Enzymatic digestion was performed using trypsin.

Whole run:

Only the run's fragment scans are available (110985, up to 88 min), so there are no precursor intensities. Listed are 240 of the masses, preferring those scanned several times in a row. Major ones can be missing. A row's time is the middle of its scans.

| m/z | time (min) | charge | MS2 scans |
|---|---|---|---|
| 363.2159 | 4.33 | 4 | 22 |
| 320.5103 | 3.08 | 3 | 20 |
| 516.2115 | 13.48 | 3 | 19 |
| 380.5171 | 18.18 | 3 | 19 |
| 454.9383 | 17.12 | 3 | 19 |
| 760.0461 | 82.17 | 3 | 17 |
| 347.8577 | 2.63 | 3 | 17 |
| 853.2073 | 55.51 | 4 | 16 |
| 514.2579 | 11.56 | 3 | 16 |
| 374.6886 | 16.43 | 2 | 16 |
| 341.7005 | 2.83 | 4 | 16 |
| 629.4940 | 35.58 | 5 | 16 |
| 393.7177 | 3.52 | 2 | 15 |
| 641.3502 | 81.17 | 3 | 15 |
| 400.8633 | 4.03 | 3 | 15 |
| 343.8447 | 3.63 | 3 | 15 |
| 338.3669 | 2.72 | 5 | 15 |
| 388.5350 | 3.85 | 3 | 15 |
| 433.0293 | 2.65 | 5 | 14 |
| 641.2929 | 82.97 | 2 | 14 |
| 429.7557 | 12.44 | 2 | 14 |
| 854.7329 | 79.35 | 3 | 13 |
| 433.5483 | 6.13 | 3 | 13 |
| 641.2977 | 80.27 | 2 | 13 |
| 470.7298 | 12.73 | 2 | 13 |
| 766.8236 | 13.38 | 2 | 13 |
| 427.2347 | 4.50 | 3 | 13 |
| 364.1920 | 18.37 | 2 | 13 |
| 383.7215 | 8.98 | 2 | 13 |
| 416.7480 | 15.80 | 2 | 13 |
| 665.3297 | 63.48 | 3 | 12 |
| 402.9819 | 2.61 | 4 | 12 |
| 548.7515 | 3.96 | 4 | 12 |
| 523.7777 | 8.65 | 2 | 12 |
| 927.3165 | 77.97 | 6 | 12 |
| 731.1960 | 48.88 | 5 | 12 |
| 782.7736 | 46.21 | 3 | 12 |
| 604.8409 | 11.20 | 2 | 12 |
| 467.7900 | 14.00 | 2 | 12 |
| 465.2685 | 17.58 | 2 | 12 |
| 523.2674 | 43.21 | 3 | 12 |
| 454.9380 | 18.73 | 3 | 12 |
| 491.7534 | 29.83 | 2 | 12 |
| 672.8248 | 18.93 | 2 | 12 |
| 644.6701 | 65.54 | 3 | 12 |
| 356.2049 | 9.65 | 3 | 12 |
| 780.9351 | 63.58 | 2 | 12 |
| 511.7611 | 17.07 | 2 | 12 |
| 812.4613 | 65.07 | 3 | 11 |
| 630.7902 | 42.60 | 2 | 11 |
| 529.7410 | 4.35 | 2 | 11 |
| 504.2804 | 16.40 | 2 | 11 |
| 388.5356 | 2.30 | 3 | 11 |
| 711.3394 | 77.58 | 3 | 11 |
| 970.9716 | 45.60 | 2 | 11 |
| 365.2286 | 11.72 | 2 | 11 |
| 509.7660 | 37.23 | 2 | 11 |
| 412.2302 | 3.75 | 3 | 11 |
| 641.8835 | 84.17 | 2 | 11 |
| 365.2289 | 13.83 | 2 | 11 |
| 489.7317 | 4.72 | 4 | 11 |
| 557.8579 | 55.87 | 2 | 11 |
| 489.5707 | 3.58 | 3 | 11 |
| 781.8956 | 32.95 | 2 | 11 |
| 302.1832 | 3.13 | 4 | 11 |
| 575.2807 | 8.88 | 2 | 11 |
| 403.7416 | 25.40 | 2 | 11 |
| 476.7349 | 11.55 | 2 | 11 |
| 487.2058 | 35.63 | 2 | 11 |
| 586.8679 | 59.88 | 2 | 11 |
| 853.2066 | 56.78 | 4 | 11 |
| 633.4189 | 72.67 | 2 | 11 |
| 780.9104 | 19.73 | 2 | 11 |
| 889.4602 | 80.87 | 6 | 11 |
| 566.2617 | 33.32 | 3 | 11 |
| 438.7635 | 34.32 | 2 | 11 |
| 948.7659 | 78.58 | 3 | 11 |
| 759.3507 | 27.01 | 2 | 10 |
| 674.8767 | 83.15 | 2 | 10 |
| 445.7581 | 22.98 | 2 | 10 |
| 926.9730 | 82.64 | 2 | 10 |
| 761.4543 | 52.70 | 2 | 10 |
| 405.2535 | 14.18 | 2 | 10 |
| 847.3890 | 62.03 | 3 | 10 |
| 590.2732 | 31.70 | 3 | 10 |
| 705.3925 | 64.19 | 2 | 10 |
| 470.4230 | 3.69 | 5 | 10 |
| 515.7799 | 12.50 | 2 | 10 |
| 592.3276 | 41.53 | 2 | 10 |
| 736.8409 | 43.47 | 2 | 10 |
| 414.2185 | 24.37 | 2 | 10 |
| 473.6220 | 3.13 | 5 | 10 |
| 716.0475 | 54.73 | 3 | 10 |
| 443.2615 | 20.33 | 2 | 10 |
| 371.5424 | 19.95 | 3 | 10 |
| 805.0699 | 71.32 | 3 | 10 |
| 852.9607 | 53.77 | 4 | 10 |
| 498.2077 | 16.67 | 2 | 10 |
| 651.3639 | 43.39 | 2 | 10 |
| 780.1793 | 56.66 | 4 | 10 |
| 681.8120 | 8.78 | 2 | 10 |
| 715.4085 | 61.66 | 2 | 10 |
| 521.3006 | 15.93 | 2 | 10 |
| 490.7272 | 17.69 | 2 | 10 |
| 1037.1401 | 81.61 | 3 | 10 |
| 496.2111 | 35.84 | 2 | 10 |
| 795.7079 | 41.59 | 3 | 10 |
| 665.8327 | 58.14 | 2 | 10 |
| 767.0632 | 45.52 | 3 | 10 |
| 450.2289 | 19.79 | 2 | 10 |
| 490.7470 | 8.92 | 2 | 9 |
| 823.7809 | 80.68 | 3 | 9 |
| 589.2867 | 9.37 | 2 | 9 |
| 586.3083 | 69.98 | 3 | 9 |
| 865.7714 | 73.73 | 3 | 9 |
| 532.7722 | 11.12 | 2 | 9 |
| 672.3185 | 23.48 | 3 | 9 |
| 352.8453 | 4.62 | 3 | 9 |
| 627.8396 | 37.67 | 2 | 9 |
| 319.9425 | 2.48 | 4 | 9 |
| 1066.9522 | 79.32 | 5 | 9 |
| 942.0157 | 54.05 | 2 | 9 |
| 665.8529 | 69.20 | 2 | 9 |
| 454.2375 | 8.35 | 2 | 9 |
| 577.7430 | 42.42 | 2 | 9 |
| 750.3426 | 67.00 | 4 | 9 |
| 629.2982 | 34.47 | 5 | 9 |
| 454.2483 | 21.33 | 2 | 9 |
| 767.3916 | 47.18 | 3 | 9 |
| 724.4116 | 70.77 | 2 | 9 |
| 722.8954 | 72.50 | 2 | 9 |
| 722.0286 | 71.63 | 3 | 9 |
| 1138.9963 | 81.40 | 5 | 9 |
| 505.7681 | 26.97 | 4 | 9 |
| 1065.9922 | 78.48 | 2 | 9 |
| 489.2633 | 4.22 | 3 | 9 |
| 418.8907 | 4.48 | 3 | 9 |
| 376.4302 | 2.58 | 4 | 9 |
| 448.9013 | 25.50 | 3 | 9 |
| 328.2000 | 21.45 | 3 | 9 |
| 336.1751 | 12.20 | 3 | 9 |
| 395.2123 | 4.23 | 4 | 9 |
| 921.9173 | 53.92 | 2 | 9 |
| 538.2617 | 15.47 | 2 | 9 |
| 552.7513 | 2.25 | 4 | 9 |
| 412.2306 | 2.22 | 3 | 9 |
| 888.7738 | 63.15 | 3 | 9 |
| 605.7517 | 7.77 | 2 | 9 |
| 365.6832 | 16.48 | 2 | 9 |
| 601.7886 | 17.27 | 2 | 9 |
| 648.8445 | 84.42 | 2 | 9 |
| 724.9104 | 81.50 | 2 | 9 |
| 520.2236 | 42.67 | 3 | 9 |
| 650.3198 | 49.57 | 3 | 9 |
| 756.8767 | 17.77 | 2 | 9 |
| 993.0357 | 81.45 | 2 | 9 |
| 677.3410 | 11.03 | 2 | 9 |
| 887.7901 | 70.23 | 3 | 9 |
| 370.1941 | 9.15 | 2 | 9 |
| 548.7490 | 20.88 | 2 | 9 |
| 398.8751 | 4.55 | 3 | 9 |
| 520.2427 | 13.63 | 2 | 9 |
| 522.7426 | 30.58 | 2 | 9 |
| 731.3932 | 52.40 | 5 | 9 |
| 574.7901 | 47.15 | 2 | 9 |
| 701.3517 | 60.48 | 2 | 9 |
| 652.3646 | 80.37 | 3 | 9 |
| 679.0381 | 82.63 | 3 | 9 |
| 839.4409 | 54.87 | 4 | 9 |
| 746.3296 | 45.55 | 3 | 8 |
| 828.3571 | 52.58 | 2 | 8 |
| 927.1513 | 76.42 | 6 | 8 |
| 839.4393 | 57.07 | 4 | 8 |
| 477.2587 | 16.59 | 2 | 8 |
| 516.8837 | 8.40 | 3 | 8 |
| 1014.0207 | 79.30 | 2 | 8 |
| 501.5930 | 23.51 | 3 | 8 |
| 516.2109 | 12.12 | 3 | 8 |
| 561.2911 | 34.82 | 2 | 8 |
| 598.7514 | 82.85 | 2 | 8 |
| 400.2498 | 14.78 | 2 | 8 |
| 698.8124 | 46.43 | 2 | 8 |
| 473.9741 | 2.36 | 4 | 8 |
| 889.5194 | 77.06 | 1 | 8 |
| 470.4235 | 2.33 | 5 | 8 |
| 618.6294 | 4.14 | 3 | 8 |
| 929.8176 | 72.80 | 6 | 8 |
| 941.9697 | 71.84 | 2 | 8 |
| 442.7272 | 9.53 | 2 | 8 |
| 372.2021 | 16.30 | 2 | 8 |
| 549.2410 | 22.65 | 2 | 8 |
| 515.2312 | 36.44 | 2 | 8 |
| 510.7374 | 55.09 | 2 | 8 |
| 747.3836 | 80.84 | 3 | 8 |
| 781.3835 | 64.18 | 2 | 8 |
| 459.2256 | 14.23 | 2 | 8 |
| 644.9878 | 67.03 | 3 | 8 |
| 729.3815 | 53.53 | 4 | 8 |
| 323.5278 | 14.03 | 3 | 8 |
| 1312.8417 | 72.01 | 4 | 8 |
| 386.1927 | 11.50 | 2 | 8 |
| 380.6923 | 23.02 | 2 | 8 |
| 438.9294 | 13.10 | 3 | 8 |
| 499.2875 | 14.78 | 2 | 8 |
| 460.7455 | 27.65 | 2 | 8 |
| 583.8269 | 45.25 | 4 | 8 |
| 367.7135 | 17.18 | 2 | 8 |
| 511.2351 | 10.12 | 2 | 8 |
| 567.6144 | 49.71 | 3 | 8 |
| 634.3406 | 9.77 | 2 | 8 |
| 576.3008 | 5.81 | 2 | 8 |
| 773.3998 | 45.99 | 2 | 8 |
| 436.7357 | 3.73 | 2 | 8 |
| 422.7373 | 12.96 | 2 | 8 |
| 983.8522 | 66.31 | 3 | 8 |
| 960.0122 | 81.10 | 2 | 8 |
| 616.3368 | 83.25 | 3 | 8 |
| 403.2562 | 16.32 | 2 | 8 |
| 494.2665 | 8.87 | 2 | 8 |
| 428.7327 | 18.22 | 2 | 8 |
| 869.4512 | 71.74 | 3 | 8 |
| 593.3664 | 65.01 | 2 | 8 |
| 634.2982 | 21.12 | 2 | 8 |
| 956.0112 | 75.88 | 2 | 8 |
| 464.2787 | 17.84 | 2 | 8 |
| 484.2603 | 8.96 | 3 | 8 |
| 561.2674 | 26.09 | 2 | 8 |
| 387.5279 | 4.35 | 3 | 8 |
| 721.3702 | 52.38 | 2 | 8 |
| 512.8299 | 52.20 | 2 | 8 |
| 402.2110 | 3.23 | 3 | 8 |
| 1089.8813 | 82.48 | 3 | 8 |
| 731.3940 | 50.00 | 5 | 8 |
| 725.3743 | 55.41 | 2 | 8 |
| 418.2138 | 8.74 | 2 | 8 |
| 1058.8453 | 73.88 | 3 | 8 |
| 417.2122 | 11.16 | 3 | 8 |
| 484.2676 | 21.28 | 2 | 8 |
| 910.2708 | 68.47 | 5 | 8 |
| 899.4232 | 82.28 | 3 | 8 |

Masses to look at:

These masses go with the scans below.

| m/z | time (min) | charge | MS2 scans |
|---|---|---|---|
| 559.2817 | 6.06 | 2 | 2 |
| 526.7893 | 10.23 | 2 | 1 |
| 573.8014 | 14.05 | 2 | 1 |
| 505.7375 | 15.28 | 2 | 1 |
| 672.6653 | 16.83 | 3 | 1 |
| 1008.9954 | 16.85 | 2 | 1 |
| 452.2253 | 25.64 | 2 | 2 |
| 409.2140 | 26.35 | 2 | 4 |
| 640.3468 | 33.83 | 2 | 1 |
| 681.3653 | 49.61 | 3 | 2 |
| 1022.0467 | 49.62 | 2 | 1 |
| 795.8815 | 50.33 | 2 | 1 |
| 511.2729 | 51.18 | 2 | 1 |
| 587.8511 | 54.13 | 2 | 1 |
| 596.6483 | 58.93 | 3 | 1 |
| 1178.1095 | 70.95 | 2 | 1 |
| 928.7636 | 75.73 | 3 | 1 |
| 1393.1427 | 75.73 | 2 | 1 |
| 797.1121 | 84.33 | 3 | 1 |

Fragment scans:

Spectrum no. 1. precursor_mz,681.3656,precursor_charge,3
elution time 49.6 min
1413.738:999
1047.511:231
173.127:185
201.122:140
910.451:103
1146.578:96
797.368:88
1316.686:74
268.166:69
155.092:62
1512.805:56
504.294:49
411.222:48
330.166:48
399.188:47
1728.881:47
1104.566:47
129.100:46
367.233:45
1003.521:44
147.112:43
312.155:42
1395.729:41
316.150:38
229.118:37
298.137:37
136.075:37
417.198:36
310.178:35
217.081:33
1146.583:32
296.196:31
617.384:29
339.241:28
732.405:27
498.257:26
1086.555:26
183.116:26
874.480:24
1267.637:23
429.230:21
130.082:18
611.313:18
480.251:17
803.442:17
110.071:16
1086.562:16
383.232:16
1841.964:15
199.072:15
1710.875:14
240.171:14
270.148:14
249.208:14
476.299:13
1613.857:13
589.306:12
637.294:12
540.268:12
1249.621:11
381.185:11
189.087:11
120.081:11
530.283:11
ID: LSLDTVPGIVHIDAAETYK
Reliability: very high, 99%
Peak annotations: 1413.74 -> y13, 1047.51 -> y9, 173.13 -> a2, 201.12 -> b2, 910.45 -> y8, 1146.58 -> y10, 797.37 -> y7, 1316.69 -> y12, 268.17 -> int. PGI, 1512.81 -> y14, 504.29 -> int. PGIVH, 411.22 -> y3, 330.17 -> int. LDT, 399.19 -> y7++, 1728.88 -> y16, 367.23 -> int. VPGI, 147.11 -> y1, 312.16 -> int. LDT-H2O, 1395.73 -> y13-H2O, 316.15 -> int. SLD, 229.12 -> int. LD, 136.08 -> imm Y, 417.20 -> int. SLDT, 310.18 -> y2, 217.08 -> int. DT, 296.20 -> b3-H2O, 183.12 -> b2-H2O, 429.23 -> b4, 110.07 -> imm H, 1841.96 -> y17, 199.07 -> int. DT-H2O, 1710.88 -> y16-H2O, 1613.86 -> y15, 540.27 -> y4, 189.09 -> int. DT-CO, 530.28 -> b5

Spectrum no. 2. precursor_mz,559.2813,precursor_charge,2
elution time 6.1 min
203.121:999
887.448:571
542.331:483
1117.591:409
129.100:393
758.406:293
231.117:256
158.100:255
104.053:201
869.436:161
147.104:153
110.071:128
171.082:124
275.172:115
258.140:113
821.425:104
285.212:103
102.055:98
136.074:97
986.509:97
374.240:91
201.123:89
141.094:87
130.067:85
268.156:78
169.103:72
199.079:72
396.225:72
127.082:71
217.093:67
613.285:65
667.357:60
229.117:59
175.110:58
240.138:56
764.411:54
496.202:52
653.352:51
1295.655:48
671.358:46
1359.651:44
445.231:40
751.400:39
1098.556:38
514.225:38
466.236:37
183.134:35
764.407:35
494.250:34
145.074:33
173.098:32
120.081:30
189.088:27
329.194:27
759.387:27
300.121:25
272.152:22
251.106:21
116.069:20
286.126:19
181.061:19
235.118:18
ID: MVESEPAVQK
Reliability: very high, 99%
Peak annotations: 203.12 -> a2, 887.45 -> y8, 542.33 -> y5, 758.41 -> y7, 231.12 -> b2, 104.05 -> imm M, 869.44 -> y8-H2O, 275.17 -> y2, 102.06 -> imm E, 986.51 -> y9, 374.24 -> y3, 201.12 -> int. VE-CO, 396.23 -> int. PAVQ, 229.12 -> int. VE

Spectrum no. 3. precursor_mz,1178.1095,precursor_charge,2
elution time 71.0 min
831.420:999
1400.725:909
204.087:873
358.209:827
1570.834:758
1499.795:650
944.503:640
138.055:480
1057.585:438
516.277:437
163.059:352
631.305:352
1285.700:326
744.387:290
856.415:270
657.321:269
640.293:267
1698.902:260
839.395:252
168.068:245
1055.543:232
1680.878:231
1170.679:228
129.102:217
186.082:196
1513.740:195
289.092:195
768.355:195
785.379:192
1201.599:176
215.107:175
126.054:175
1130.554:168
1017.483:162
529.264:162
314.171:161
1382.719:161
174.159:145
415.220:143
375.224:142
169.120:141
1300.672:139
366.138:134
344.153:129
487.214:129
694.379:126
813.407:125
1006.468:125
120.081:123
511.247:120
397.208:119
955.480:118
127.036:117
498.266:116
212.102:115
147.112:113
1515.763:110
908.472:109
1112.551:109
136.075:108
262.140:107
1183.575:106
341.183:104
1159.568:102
ID: VDVTNQQAVDDLLLSLDGTPNK
Reliability: very high, 99%
Peak annotations: 831.42 -> y8, 1400.73 -> y13, 358.21 -> y3, 1570.83 -> y15, 1499.80 -> y14, 944.50 -> y9, 1057.59 -> y10, 516.28 -> y5, 631.31 -> y6, 1285.70 -> y12, 744.39 -> y7, 856.42 -> b8, 657.32 -> b6, 640.29 -> b6-NH3, 1698.90 -> y16, 839.40 -> b8-NH3, 1680.88 -> y16-H2O, 1170.68 -> y11, 129.10 -> y1-H2O, 768.36 -> b7-NH3, 785.38 -> b7, 529.26 -> b5, 314.17 -> b3, 1382.72 -> y13-H2O, 415.22 -> b4, 813.41 -> y8-H2O, 511.25 -> b5-H2O, 397.21 -> b4-H2O, 955.48 -> b9, 498.27 -> y5-H2O, 212.10 -> int. PN, 147.11 -> y1, 341.18 -> y3-NH3

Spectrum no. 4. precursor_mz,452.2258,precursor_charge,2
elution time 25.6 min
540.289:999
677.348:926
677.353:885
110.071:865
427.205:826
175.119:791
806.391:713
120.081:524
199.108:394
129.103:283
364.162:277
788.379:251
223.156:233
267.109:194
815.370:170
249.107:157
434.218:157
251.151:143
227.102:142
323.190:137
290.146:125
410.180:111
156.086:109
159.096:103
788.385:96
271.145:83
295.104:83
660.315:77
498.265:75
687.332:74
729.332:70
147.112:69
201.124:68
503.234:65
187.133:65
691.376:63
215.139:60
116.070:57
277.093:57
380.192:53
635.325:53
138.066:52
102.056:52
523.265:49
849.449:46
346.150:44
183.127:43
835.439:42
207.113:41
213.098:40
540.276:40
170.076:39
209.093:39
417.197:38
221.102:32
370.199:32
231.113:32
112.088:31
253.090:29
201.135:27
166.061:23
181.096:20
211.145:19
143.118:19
ID: PEHIHDR
Reliability: very high, 99%
Peak annotations: 540.29 -> y4, 677.35 -> y5, 110.07 -> imm H, 427.21 -> y3, 175.12 -> y1, 806.39 -> y6, 199.11 -> a2, 364.16 -> b3, 788.38 -> y6-H2O, 223.16 -> int. HI-CO, 267.11 -> int. EH, 251.15 -> int. HI, 227.10 -> b2, 290.15 -> y2, 410.18 -> y3-NH3, 660.32 -> y5-NH3, 729.33 -> b6, 503.23 -> int. HIHD, 380.19 -> int. EHI, 102.06 -> imm E, 523.27 -> y4-NH3, 346.15 -> b3-H2O, 209.09 -> b2-H2O, 112.09 -> imm R-NH3

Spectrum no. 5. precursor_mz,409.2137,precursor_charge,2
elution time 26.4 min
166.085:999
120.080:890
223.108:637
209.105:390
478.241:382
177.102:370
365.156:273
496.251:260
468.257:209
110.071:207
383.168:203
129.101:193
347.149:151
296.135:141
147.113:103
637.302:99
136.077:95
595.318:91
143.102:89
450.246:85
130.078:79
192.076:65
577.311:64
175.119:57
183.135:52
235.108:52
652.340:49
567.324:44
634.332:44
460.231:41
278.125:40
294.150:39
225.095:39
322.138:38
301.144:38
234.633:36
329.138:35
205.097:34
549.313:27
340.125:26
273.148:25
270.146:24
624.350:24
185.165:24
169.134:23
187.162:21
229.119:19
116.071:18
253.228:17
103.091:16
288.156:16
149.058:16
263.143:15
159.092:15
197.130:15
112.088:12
ID: AHSSIVGF
Reliability: very high, 99%
Peak annotations: 166.09 -> y1, 120.08 -> imm F, 223.11 -> y2, 209.11 -> b2, 478.24 -> b5-H2O, 365.16 -> b4-H2O, 496.25 -> b5, 468.26 -> a5, 110.07 -> imm H, 383.17 -> b4, 296.14 -> b3, 595.32 -> b6, 577.31 -> b6-H2O, 652.34 -> b7, 567.32 -> a6, 634.33 -> b7-H2O, 278.13 -> b3-H2O, 205.10 -> y2-H2O, 270.15 -> int. SSI-H2O, 624.35 -> a7, 288.16 -> int. SSI

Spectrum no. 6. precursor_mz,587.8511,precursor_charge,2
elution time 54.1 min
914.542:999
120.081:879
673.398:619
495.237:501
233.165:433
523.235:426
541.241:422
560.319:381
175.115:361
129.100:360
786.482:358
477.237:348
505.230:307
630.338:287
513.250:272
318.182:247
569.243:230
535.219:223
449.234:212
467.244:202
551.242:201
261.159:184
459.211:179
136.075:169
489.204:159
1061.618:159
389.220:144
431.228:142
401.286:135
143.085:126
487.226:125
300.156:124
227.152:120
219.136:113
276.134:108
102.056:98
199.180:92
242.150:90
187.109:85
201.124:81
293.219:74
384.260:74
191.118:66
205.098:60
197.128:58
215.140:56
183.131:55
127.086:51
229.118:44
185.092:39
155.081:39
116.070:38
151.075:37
ID: LFGAILTGLNR
Reliability: very high, 99%
Peak annotations: 914.54 -> y9, 120.08 -> imm F, 673.40 -> y6, 233.17 -> a2, 560.32 -> y5, 786.48 -> y7, 318.18 -> b3, 261.16 -> b2, 1061.62 -> y10, 389.22 -> b4, 276.13 -> int. FGA, 242.15 -> int. GAI

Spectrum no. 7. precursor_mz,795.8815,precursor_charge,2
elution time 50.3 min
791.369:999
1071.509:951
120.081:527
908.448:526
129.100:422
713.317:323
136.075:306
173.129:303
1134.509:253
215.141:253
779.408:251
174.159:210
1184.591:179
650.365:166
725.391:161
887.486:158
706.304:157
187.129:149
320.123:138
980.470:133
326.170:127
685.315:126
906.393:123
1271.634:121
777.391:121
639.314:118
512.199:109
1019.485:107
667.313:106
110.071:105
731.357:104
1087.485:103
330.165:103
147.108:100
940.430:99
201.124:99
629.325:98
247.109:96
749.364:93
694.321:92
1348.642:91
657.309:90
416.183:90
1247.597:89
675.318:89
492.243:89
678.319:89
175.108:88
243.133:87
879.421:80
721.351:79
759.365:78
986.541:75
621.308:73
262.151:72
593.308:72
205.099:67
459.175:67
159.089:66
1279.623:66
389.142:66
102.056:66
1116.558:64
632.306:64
ID: FGDSLYEEFQISR
Reliability: high, 90%
Peak annotations: 1071.51 -> y8, 120.08 -> imm F, 908.45 -> y7, 136.08 -> imm Y, 779.41 -> y6, 1184.59 -> y9, 650.37 -> y5, 320.12 -> b3, 685.32 -> y11-NH3++, 1271.63 -> y10, 262.15 -> y2, 205.10 -> b2, 389.14 -> b4-H2O, 102.06 -> imm E

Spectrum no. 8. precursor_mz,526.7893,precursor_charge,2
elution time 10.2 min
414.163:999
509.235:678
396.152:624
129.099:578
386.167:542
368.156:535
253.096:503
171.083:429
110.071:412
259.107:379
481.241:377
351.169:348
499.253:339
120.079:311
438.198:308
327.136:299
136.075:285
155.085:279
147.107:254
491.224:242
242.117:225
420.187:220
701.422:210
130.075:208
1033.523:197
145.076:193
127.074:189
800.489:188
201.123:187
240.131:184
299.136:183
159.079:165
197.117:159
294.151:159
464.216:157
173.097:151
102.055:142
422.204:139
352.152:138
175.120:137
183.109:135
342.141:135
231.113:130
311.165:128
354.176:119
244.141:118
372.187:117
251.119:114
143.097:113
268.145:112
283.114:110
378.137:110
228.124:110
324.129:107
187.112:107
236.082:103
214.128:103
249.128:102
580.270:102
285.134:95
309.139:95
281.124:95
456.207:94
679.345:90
ID: DHVVEVNLK
Reliability: high, 90%
Peak annotations: 253.10 -> b2, 110.07 -> imm H, 701.42 -> y6, 800.49 -> y7, 102.06 -> imm E, 580.27 -> b5, 679.35 -> b6

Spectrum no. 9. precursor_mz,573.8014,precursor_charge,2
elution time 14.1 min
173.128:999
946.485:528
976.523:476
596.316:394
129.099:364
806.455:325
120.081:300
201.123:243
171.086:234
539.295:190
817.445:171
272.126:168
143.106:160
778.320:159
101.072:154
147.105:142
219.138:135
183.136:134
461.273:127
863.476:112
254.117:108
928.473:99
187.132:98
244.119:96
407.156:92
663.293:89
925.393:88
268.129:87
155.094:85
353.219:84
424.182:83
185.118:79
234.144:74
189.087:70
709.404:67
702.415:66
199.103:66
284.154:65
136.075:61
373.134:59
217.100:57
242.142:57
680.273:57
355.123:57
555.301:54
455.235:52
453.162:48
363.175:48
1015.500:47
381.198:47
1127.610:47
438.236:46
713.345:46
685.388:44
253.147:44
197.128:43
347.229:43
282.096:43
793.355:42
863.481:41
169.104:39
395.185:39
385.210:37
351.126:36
ID: TVEDQINLSK
Reliability: very high, 99%
Peak annotations: 173.13 -> a2, 946.49 -> y8, 201.12 -> b2, 817.45 -> y7, 101.07 -> imm Q, 461.27 -> y4, 928.47 -> y8-H2O, 234.14 -> y2, 702.42 -> y6, 373.13 -> int. EDQ, 355.12 -> int. EDQ-H2O, 685.39 -> y6-NH3, 347.23 -> y3

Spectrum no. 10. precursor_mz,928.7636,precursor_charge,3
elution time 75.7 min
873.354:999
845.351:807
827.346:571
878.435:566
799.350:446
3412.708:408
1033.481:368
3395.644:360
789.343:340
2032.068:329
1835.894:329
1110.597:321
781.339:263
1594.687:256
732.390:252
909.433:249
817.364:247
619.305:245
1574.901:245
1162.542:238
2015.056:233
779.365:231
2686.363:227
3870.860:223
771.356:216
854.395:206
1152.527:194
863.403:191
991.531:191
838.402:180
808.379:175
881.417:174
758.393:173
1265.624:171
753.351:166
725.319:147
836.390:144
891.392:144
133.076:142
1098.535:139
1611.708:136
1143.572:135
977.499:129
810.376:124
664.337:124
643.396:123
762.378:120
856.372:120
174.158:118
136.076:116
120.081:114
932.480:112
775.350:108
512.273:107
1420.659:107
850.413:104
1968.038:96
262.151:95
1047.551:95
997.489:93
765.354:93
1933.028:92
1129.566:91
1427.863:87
ID: LSDDFFIANELIEDEN(deam)GELTEVDR
Reliability: high, 85%
Peak annotations: 1033.48 -> y9, 732.39 -> y6, 909.43 -> b8, 619.31 -> y5, 1162.54 -> y10, 1152.53 -> b10, 838.40 -> b7, 808.38 -> y14-NH3++, 881.42 -> y15++, 1265.62 -> b11, 725.32 -> b6, 120.08 -> imm F

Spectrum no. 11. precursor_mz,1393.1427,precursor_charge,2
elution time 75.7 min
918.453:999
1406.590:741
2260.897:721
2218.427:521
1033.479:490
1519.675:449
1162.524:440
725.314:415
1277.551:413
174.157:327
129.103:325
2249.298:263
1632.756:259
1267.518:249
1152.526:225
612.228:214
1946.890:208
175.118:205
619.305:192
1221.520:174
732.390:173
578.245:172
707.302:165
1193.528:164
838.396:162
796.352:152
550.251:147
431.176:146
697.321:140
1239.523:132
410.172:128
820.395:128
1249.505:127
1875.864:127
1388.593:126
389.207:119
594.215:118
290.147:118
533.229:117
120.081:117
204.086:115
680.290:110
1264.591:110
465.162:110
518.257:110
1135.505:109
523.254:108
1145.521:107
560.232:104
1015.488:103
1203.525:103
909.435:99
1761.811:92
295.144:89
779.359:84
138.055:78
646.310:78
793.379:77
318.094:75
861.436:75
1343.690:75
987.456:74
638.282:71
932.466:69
ID: LSDDFFIANELIEDEN(deam)GELTEVDR selected as M+1
Reliability: high, 90%
Peak annotations: 918.45 -> y8, 1406.59 -> y12, 1033.48 -> y9, 1519.68 -> y13, 1162.52 -> y10, 725.31 -> b6, 1277.55 -> y11, 1632.76 -> y14, 1152.53 -> b10, 1946.89 -> y17, 175.12 -> y1, 619.31 -> y5, 732.39 -> y6, 578.25 -> b5, 707.30 -> b6-H2O, 838.40 -> b7, 550.25 -> a5, 431.18 -> b4, 697.32 -> a6, 410.17 -> int. DFF, 820.40 -> b7-H2O, 1875.86 -> y16, 1388.59 -> y12-H2O, 290.15 -> y2, 120.08 -> imm F, 465.16 -> int. SDDF, 518.26 -> y4, 1135.51 -> b10-NH3, 523.25 -> int. DFFI, 560.23 -> b5-H2O, 909.44 -> b8, 1761.81 -> y15, 295.14 -> int. FF, 318.09 -> int. SDD, 861.44 -> y7

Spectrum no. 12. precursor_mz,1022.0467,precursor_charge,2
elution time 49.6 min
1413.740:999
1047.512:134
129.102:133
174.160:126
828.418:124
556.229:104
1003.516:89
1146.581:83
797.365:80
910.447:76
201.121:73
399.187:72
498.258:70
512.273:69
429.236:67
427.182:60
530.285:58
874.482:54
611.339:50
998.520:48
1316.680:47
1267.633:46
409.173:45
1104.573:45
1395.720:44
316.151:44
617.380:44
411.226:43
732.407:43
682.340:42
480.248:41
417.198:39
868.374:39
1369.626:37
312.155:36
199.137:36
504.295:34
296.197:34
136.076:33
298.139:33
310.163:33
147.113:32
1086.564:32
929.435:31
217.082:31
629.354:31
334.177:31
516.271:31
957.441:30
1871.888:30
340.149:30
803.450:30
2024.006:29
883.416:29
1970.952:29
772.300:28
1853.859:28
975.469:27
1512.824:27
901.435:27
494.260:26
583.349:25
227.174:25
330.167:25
ID: LSLDTVPGIVHIDAAETYK selected as M+1
Reliability: very high, 99%
Peak annotations: 1413.74 -> y13, 1047.51 -> y9, 129.10 -> y1-H2O, 1146.58 -> y10, 797.37 -> y7, 910.45 -> y8, 201.12 -> b2, 512.27 -> b5-H2O, 429.24 -> b4, 530.29 -> b5, 611.34 -> b6-H2O, 1316.68 -> y12, 1395.72 -> y13-H2O, 316.15 -> int. SLD, 617.38 -> int. PGIVHI, 411.23 -> y3, 682.34 -> y6, 417.20 -> int. SLDT, 312.16 -> int. LDT-H2O, 504.30 -> int. PGIVH, 296.20 -> b3-H2O, 136.08 -> imm Y, 298.14 -> int. SLD-H2O, 147.11 -> y1, 217.08 -> int. DT, 629.35 -> b6, 1512.82 -> y14, 330.17 -> int. LDT

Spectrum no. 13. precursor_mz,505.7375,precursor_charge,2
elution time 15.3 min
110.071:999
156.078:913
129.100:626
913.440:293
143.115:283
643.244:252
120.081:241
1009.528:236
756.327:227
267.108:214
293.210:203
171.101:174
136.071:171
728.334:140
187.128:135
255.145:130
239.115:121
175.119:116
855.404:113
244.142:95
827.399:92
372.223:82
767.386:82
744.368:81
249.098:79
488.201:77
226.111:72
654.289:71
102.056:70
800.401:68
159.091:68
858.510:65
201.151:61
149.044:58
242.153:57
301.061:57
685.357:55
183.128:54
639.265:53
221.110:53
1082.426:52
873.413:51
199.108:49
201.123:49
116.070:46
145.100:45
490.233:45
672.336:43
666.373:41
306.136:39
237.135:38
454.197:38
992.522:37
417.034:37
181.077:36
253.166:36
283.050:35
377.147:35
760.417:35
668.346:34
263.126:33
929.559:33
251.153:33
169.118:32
ID: HEGGFDLVH
Reliability: very high, 98%
Peak annotations: 110.07 -> imm H, 156.08 -> y1, 643.24 -> b6, 120.08 -> imm F, 756.33 -> b7, 267.11 -> b2, 728.33 -> a7, 255.15 -> y2, 239.12 -> a2, 855.40 -> b8, 744.37 -> y7, 249.10 -> b2-H2O, 102.06 -> imm E, 873.41 -> y8, 237.14 -> y2-H2O, 377.15 -> int. GGFD

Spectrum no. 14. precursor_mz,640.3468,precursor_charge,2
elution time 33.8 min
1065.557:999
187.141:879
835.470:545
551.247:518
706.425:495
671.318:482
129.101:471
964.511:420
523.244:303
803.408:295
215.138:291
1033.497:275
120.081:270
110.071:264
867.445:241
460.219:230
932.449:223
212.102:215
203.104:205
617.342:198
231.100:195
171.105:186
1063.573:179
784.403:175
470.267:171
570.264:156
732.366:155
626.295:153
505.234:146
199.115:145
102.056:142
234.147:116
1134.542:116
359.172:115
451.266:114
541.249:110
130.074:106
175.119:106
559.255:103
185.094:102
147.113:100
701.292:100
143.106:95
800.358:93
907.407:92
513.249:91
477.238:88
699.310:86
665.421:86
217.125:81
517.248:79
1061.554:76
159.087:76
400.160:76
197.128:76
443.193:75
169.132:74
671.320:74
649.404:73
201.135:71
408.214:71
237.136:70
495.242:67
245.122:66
ID: TLTEEGVVYLR
Reliability: very high, 99%
Peak annotations: 1065.56 -> y9, 835.47 -> y7, 706.43 -> y6, 964.51 -> y8, 215.14 -> b2, 102.06 -> imm E, 451.27 -> y3, 175.12 -> y1, 197.13 -> b2-H2O, 649.40 -> y5

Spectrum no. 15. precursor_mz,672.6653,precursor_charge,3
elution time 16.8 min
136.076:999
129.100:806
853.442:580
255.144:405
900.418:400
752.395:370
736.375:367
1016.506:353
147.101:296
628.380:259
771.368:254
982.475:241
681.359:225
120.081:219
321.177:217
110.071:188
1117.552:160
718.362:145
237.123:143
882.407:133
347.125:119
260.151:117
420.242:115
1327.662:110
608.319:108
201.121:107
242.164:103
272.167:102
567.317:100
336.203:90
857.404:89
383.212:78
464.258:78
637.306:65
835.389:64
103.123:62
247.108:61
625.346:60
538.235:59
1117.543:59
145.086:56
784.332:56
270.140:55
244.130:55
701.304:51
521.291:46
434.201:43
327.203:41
ID: VVHQGSQYTYTANFVSSK
Reliability: very high, 99%
Peak annotations: 136.08 -> imm Y, 853.44 -> y8, 900.42 -> y16-H2O++, 752.40 -> y7, 736.38 -> b7, 1016.51 -> y9, 982.48 -> b9-H2O, 681.36 -> y6, 120.08 -> imm F, 321.18 -> y3, 110.07 -> imm H, 1117.55 -> y10, 718.36 -> b7-H2O, 882.41 -> b8-NH3, 420.24 -> y4, 608.32 -> b6, 567.32 -> y5, 336.20 -> b3, 464.26 -> b4, 434.20 -> int. TANF

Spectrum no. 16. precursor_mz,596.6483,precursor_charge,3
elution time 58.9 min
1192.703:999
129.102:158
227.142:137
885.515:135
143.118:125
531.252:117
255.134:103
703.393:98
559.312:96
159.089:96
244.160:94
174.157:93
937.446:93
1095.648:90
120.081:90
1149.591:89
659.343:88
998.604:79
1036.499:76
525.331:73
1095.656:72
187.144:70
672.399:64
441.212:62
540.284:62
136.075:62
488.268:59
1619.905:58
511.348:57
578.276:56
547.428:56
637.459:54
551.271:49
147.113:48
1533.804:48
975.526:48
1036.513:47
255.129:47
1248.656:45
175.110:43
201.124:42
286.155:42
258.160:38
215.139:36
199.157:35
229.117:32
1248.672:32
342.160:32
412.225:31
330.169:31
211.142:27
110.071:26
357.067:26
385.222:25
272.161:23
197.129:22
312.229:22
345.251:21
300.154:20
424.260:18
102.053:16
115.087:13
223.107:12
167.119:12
ID: (+26)-VEWVVIVYDKPGSDR
Reliability: high, 85%
Peak annotations: 227.14 -> a2, 531.25 -> y5, 255.13 -> b2, 159.09 -> imm W, 937.45 -> y8, 1149.59 -> y10, 659.34 -> y6, 1036.50 -> y9, 441.21 -> b3, 540.28 -> b4, 136.08 -> imm Y, 1533.80 -> y13, 1248.66 -> y11, 385.22 -> int. WVV, 312.23 -> int. VVI, 102.05 -> imm E

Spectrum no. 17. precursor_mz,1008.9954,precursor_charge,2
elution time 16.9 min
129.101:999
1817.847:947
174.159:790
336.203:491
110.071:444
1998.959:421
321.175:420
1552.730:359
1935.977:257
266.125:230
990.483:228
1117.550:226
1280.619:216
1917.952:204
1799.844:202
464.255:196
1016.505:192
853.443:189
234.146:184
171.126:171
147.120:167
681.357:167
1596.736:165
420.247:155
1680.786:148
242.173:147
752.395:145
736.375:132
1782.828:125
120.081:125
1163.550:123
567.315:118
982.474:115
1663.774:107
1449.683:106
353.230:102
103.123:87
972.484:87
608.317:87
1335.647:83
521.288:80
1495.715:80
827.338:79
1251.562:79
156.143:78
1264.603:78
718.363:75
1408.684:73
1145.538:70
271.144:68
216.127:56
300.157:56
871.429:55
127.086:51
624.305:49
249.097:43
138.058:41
ID: VVHQGSQYTYTANFVSSK selected as M+1
Reliability: very high, 99%
Peak annotations: 129.10 -> y1-H2O, 1817.85 -> y16, 336.20 -> b3, 110.07 -> imm H, 321.18 -> y3, 1552.73 -> y14, 266.13 -> int. HQ, 1117.55 -> y10, 1280.62 -> y11, 1799.84 -> y16-H2O, 464.26 -> b4, 1016.51 -> y9, 853.44 -> y8, 234.15 -> y2, 681.36 -> y6, 1596.74 -> b14, 420.25 -> y4, 1680.79 -> y15, 752.40 -> y7, 736.38 -> b7, 1782.83 -> b16, 120.08 -> imm F, 1163.55 -> b10, 567.32 -> y5, 982.47 -> b9-H2O, 1663.77 -> y15-NH3, 1449.68 -> b13, 608.32 -> b6, 1335.65 -> b12, 521.29 -> b5, 1495.72 -> y13, 1264.60 -> b11, 718.36 -> b7-H2O, 1408.68 -> y12, 1145.54 -> b10-H2O

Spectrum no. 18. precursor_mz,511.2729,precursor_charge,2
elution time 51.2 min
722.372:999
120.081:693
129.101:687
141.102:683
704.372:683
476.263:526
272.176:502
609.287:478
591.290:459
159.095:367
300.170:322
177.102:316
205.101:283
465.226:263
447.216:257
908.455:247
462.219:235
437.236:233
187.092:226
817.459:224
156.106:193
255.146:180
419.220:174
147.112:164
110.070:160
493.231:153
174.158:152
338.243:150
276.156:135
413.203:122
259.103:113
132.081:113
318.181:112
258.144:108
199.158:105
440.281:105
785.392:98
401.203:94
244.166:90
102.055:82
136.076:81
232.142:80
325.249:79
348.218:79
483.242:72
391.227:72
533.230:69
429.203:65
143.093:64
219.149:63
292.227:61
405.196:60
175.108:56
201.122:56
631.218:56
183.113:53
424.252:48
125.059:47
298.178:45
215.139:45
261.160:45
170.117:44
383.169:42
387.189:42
ID: LWLFGEEK
Reliability: very high, 99%
Peak annotations: 722.37 -> y6, 120.08 -> imm F, 129.10 -> y1-H2O, 272.18 -> a2, 609.29 -> y5, 300.17 -> b2, 908.46 -> y7, 462.22 -> y4, 147.11 -> y1, 276.16 -> y2, 318.18 -> int. LFG, 258.14 -> y2-H2O, 102.06 -> imm E, 405.20 -> y3, 387.19 -> y3-H2O

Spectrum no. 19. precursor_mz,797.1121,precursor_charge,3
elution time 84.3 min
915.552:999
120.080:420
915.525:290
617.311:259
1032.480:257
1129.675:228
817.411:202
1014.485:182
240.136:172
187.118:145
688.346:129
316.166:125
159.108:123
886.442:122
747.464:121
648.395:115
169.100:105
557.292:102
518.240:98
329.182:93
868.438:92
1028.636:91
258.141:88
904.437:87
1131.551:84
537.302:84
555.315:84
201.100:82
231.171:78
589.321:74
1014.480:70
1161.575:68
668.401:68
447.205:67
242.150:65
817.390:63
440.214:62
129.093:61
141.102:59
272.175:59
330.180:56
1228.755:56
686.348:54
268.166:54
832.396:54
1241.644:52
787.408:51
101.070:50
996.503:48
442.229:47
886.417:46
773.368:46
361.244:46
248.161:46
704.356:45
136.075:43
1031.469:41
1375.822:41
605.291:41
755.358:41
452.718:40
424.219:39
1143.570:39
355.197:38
ID: SEM(ox)KLDLAQLLIVDIESILTK selected as M+1
Reliability: low, 45%
Peak annotations: 1032.48 -> b9, 1014.49 -> b9-H2O, 886.44 -> b8-H2O, 904.44 -> b8, 272.18 -> y5-H2O++, 1241.64 -> b11-NH3, 101.07 -> imm Q, 361.24 -> y3, 248.16 -> y2, 605.29 -> b5, 452.72 -> b8++

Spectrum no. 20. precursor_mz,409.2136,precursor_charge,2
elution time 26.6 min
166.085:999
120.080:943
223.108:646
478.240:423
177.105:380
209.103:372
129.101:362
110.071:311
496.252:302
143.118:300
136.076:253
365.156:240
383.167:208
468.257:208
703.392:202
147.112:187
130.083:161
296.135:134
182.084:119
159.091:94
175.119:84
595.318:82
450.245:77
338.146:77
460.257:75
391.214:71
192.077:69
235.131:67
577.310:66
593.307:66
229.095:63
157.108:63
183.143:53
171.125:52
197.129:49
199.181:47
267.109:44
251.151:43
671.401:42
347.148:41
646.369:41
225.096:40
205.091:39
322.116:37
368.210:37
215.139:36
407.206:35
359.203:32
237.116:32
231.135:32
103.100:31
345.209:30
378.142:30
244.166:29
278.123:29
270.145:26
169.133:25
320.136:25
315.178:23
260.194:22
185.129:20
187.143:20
Same precursor as scan 5 and at about the same time. The peaks in common include scan 5's b2, b3, b4, b5, b6, y1 and y2.
ID: AHSSIVGF
Reliability: very high, 99%
Peak annotations: 166.09 -> y1, 120.08 -> imm F, 223.11 -> y2, 478.24 -> b5-H2O, 209.10 -> b2, 110.07 -> imm H, 496.25 -> b5, 365.16 -> b4-H2O, 383.17 -> b4, 468.26 -> a5, 296.14 -> b3, 595.32 -> b6, 577.31 -> b6-H2O, 225.10 -> int. HS, 278.12 -> b3-H2O

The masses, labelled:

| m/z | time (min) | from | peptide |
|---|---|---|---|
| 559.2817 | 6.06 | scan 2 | MVESEPAVQK |
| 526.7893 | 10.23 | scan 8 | DHVVEVNLK |
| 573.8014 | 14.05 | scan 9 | TVEDQINLSK |
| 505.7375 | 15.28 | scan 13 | HEGGFDLVH |
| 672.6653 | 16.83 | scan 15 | VVHQGSQYTYTANFVSSK |
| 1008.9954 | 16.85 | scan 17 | VVHQGSQYTYTANFVSSK selected as M+1 |
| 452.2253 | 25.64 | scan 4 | PEHIHDR |
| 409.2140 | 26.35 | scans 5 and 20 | AHSSIVGF |
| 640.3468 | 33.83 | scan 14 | TLTEEGVVYLR |
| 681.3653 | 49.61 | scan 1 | LSLDTVPGIVHIDAAETYK |
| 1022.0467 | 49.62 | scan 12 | LSLDTVPGIVHIDAAETYK selected as M+1 |
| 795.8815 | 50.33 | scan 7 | FGDSLYEEFQISR |
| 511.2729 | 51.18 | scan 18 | LWLFGEEK |
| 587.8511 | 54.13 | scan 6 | LFGAILTGLNR |
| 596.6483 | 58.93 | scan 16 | (+26)-VEWVVIVYDKPGSDR |
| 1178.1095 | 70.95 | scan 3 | VDVTNQQAVDDLLLSLDGTPNK |
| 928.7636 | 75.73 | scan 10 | LSDDFFIANELIEDEN(deam)GELTEVDR |
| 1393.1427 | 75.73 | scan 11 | LSDDFFIANELIEDEN(deam)GELTEVDR selected as M+1 |
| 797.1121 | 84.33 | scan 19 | SEM(ox)KLDLAQLLIVDIESILTK selected as M+1 (only a guess) |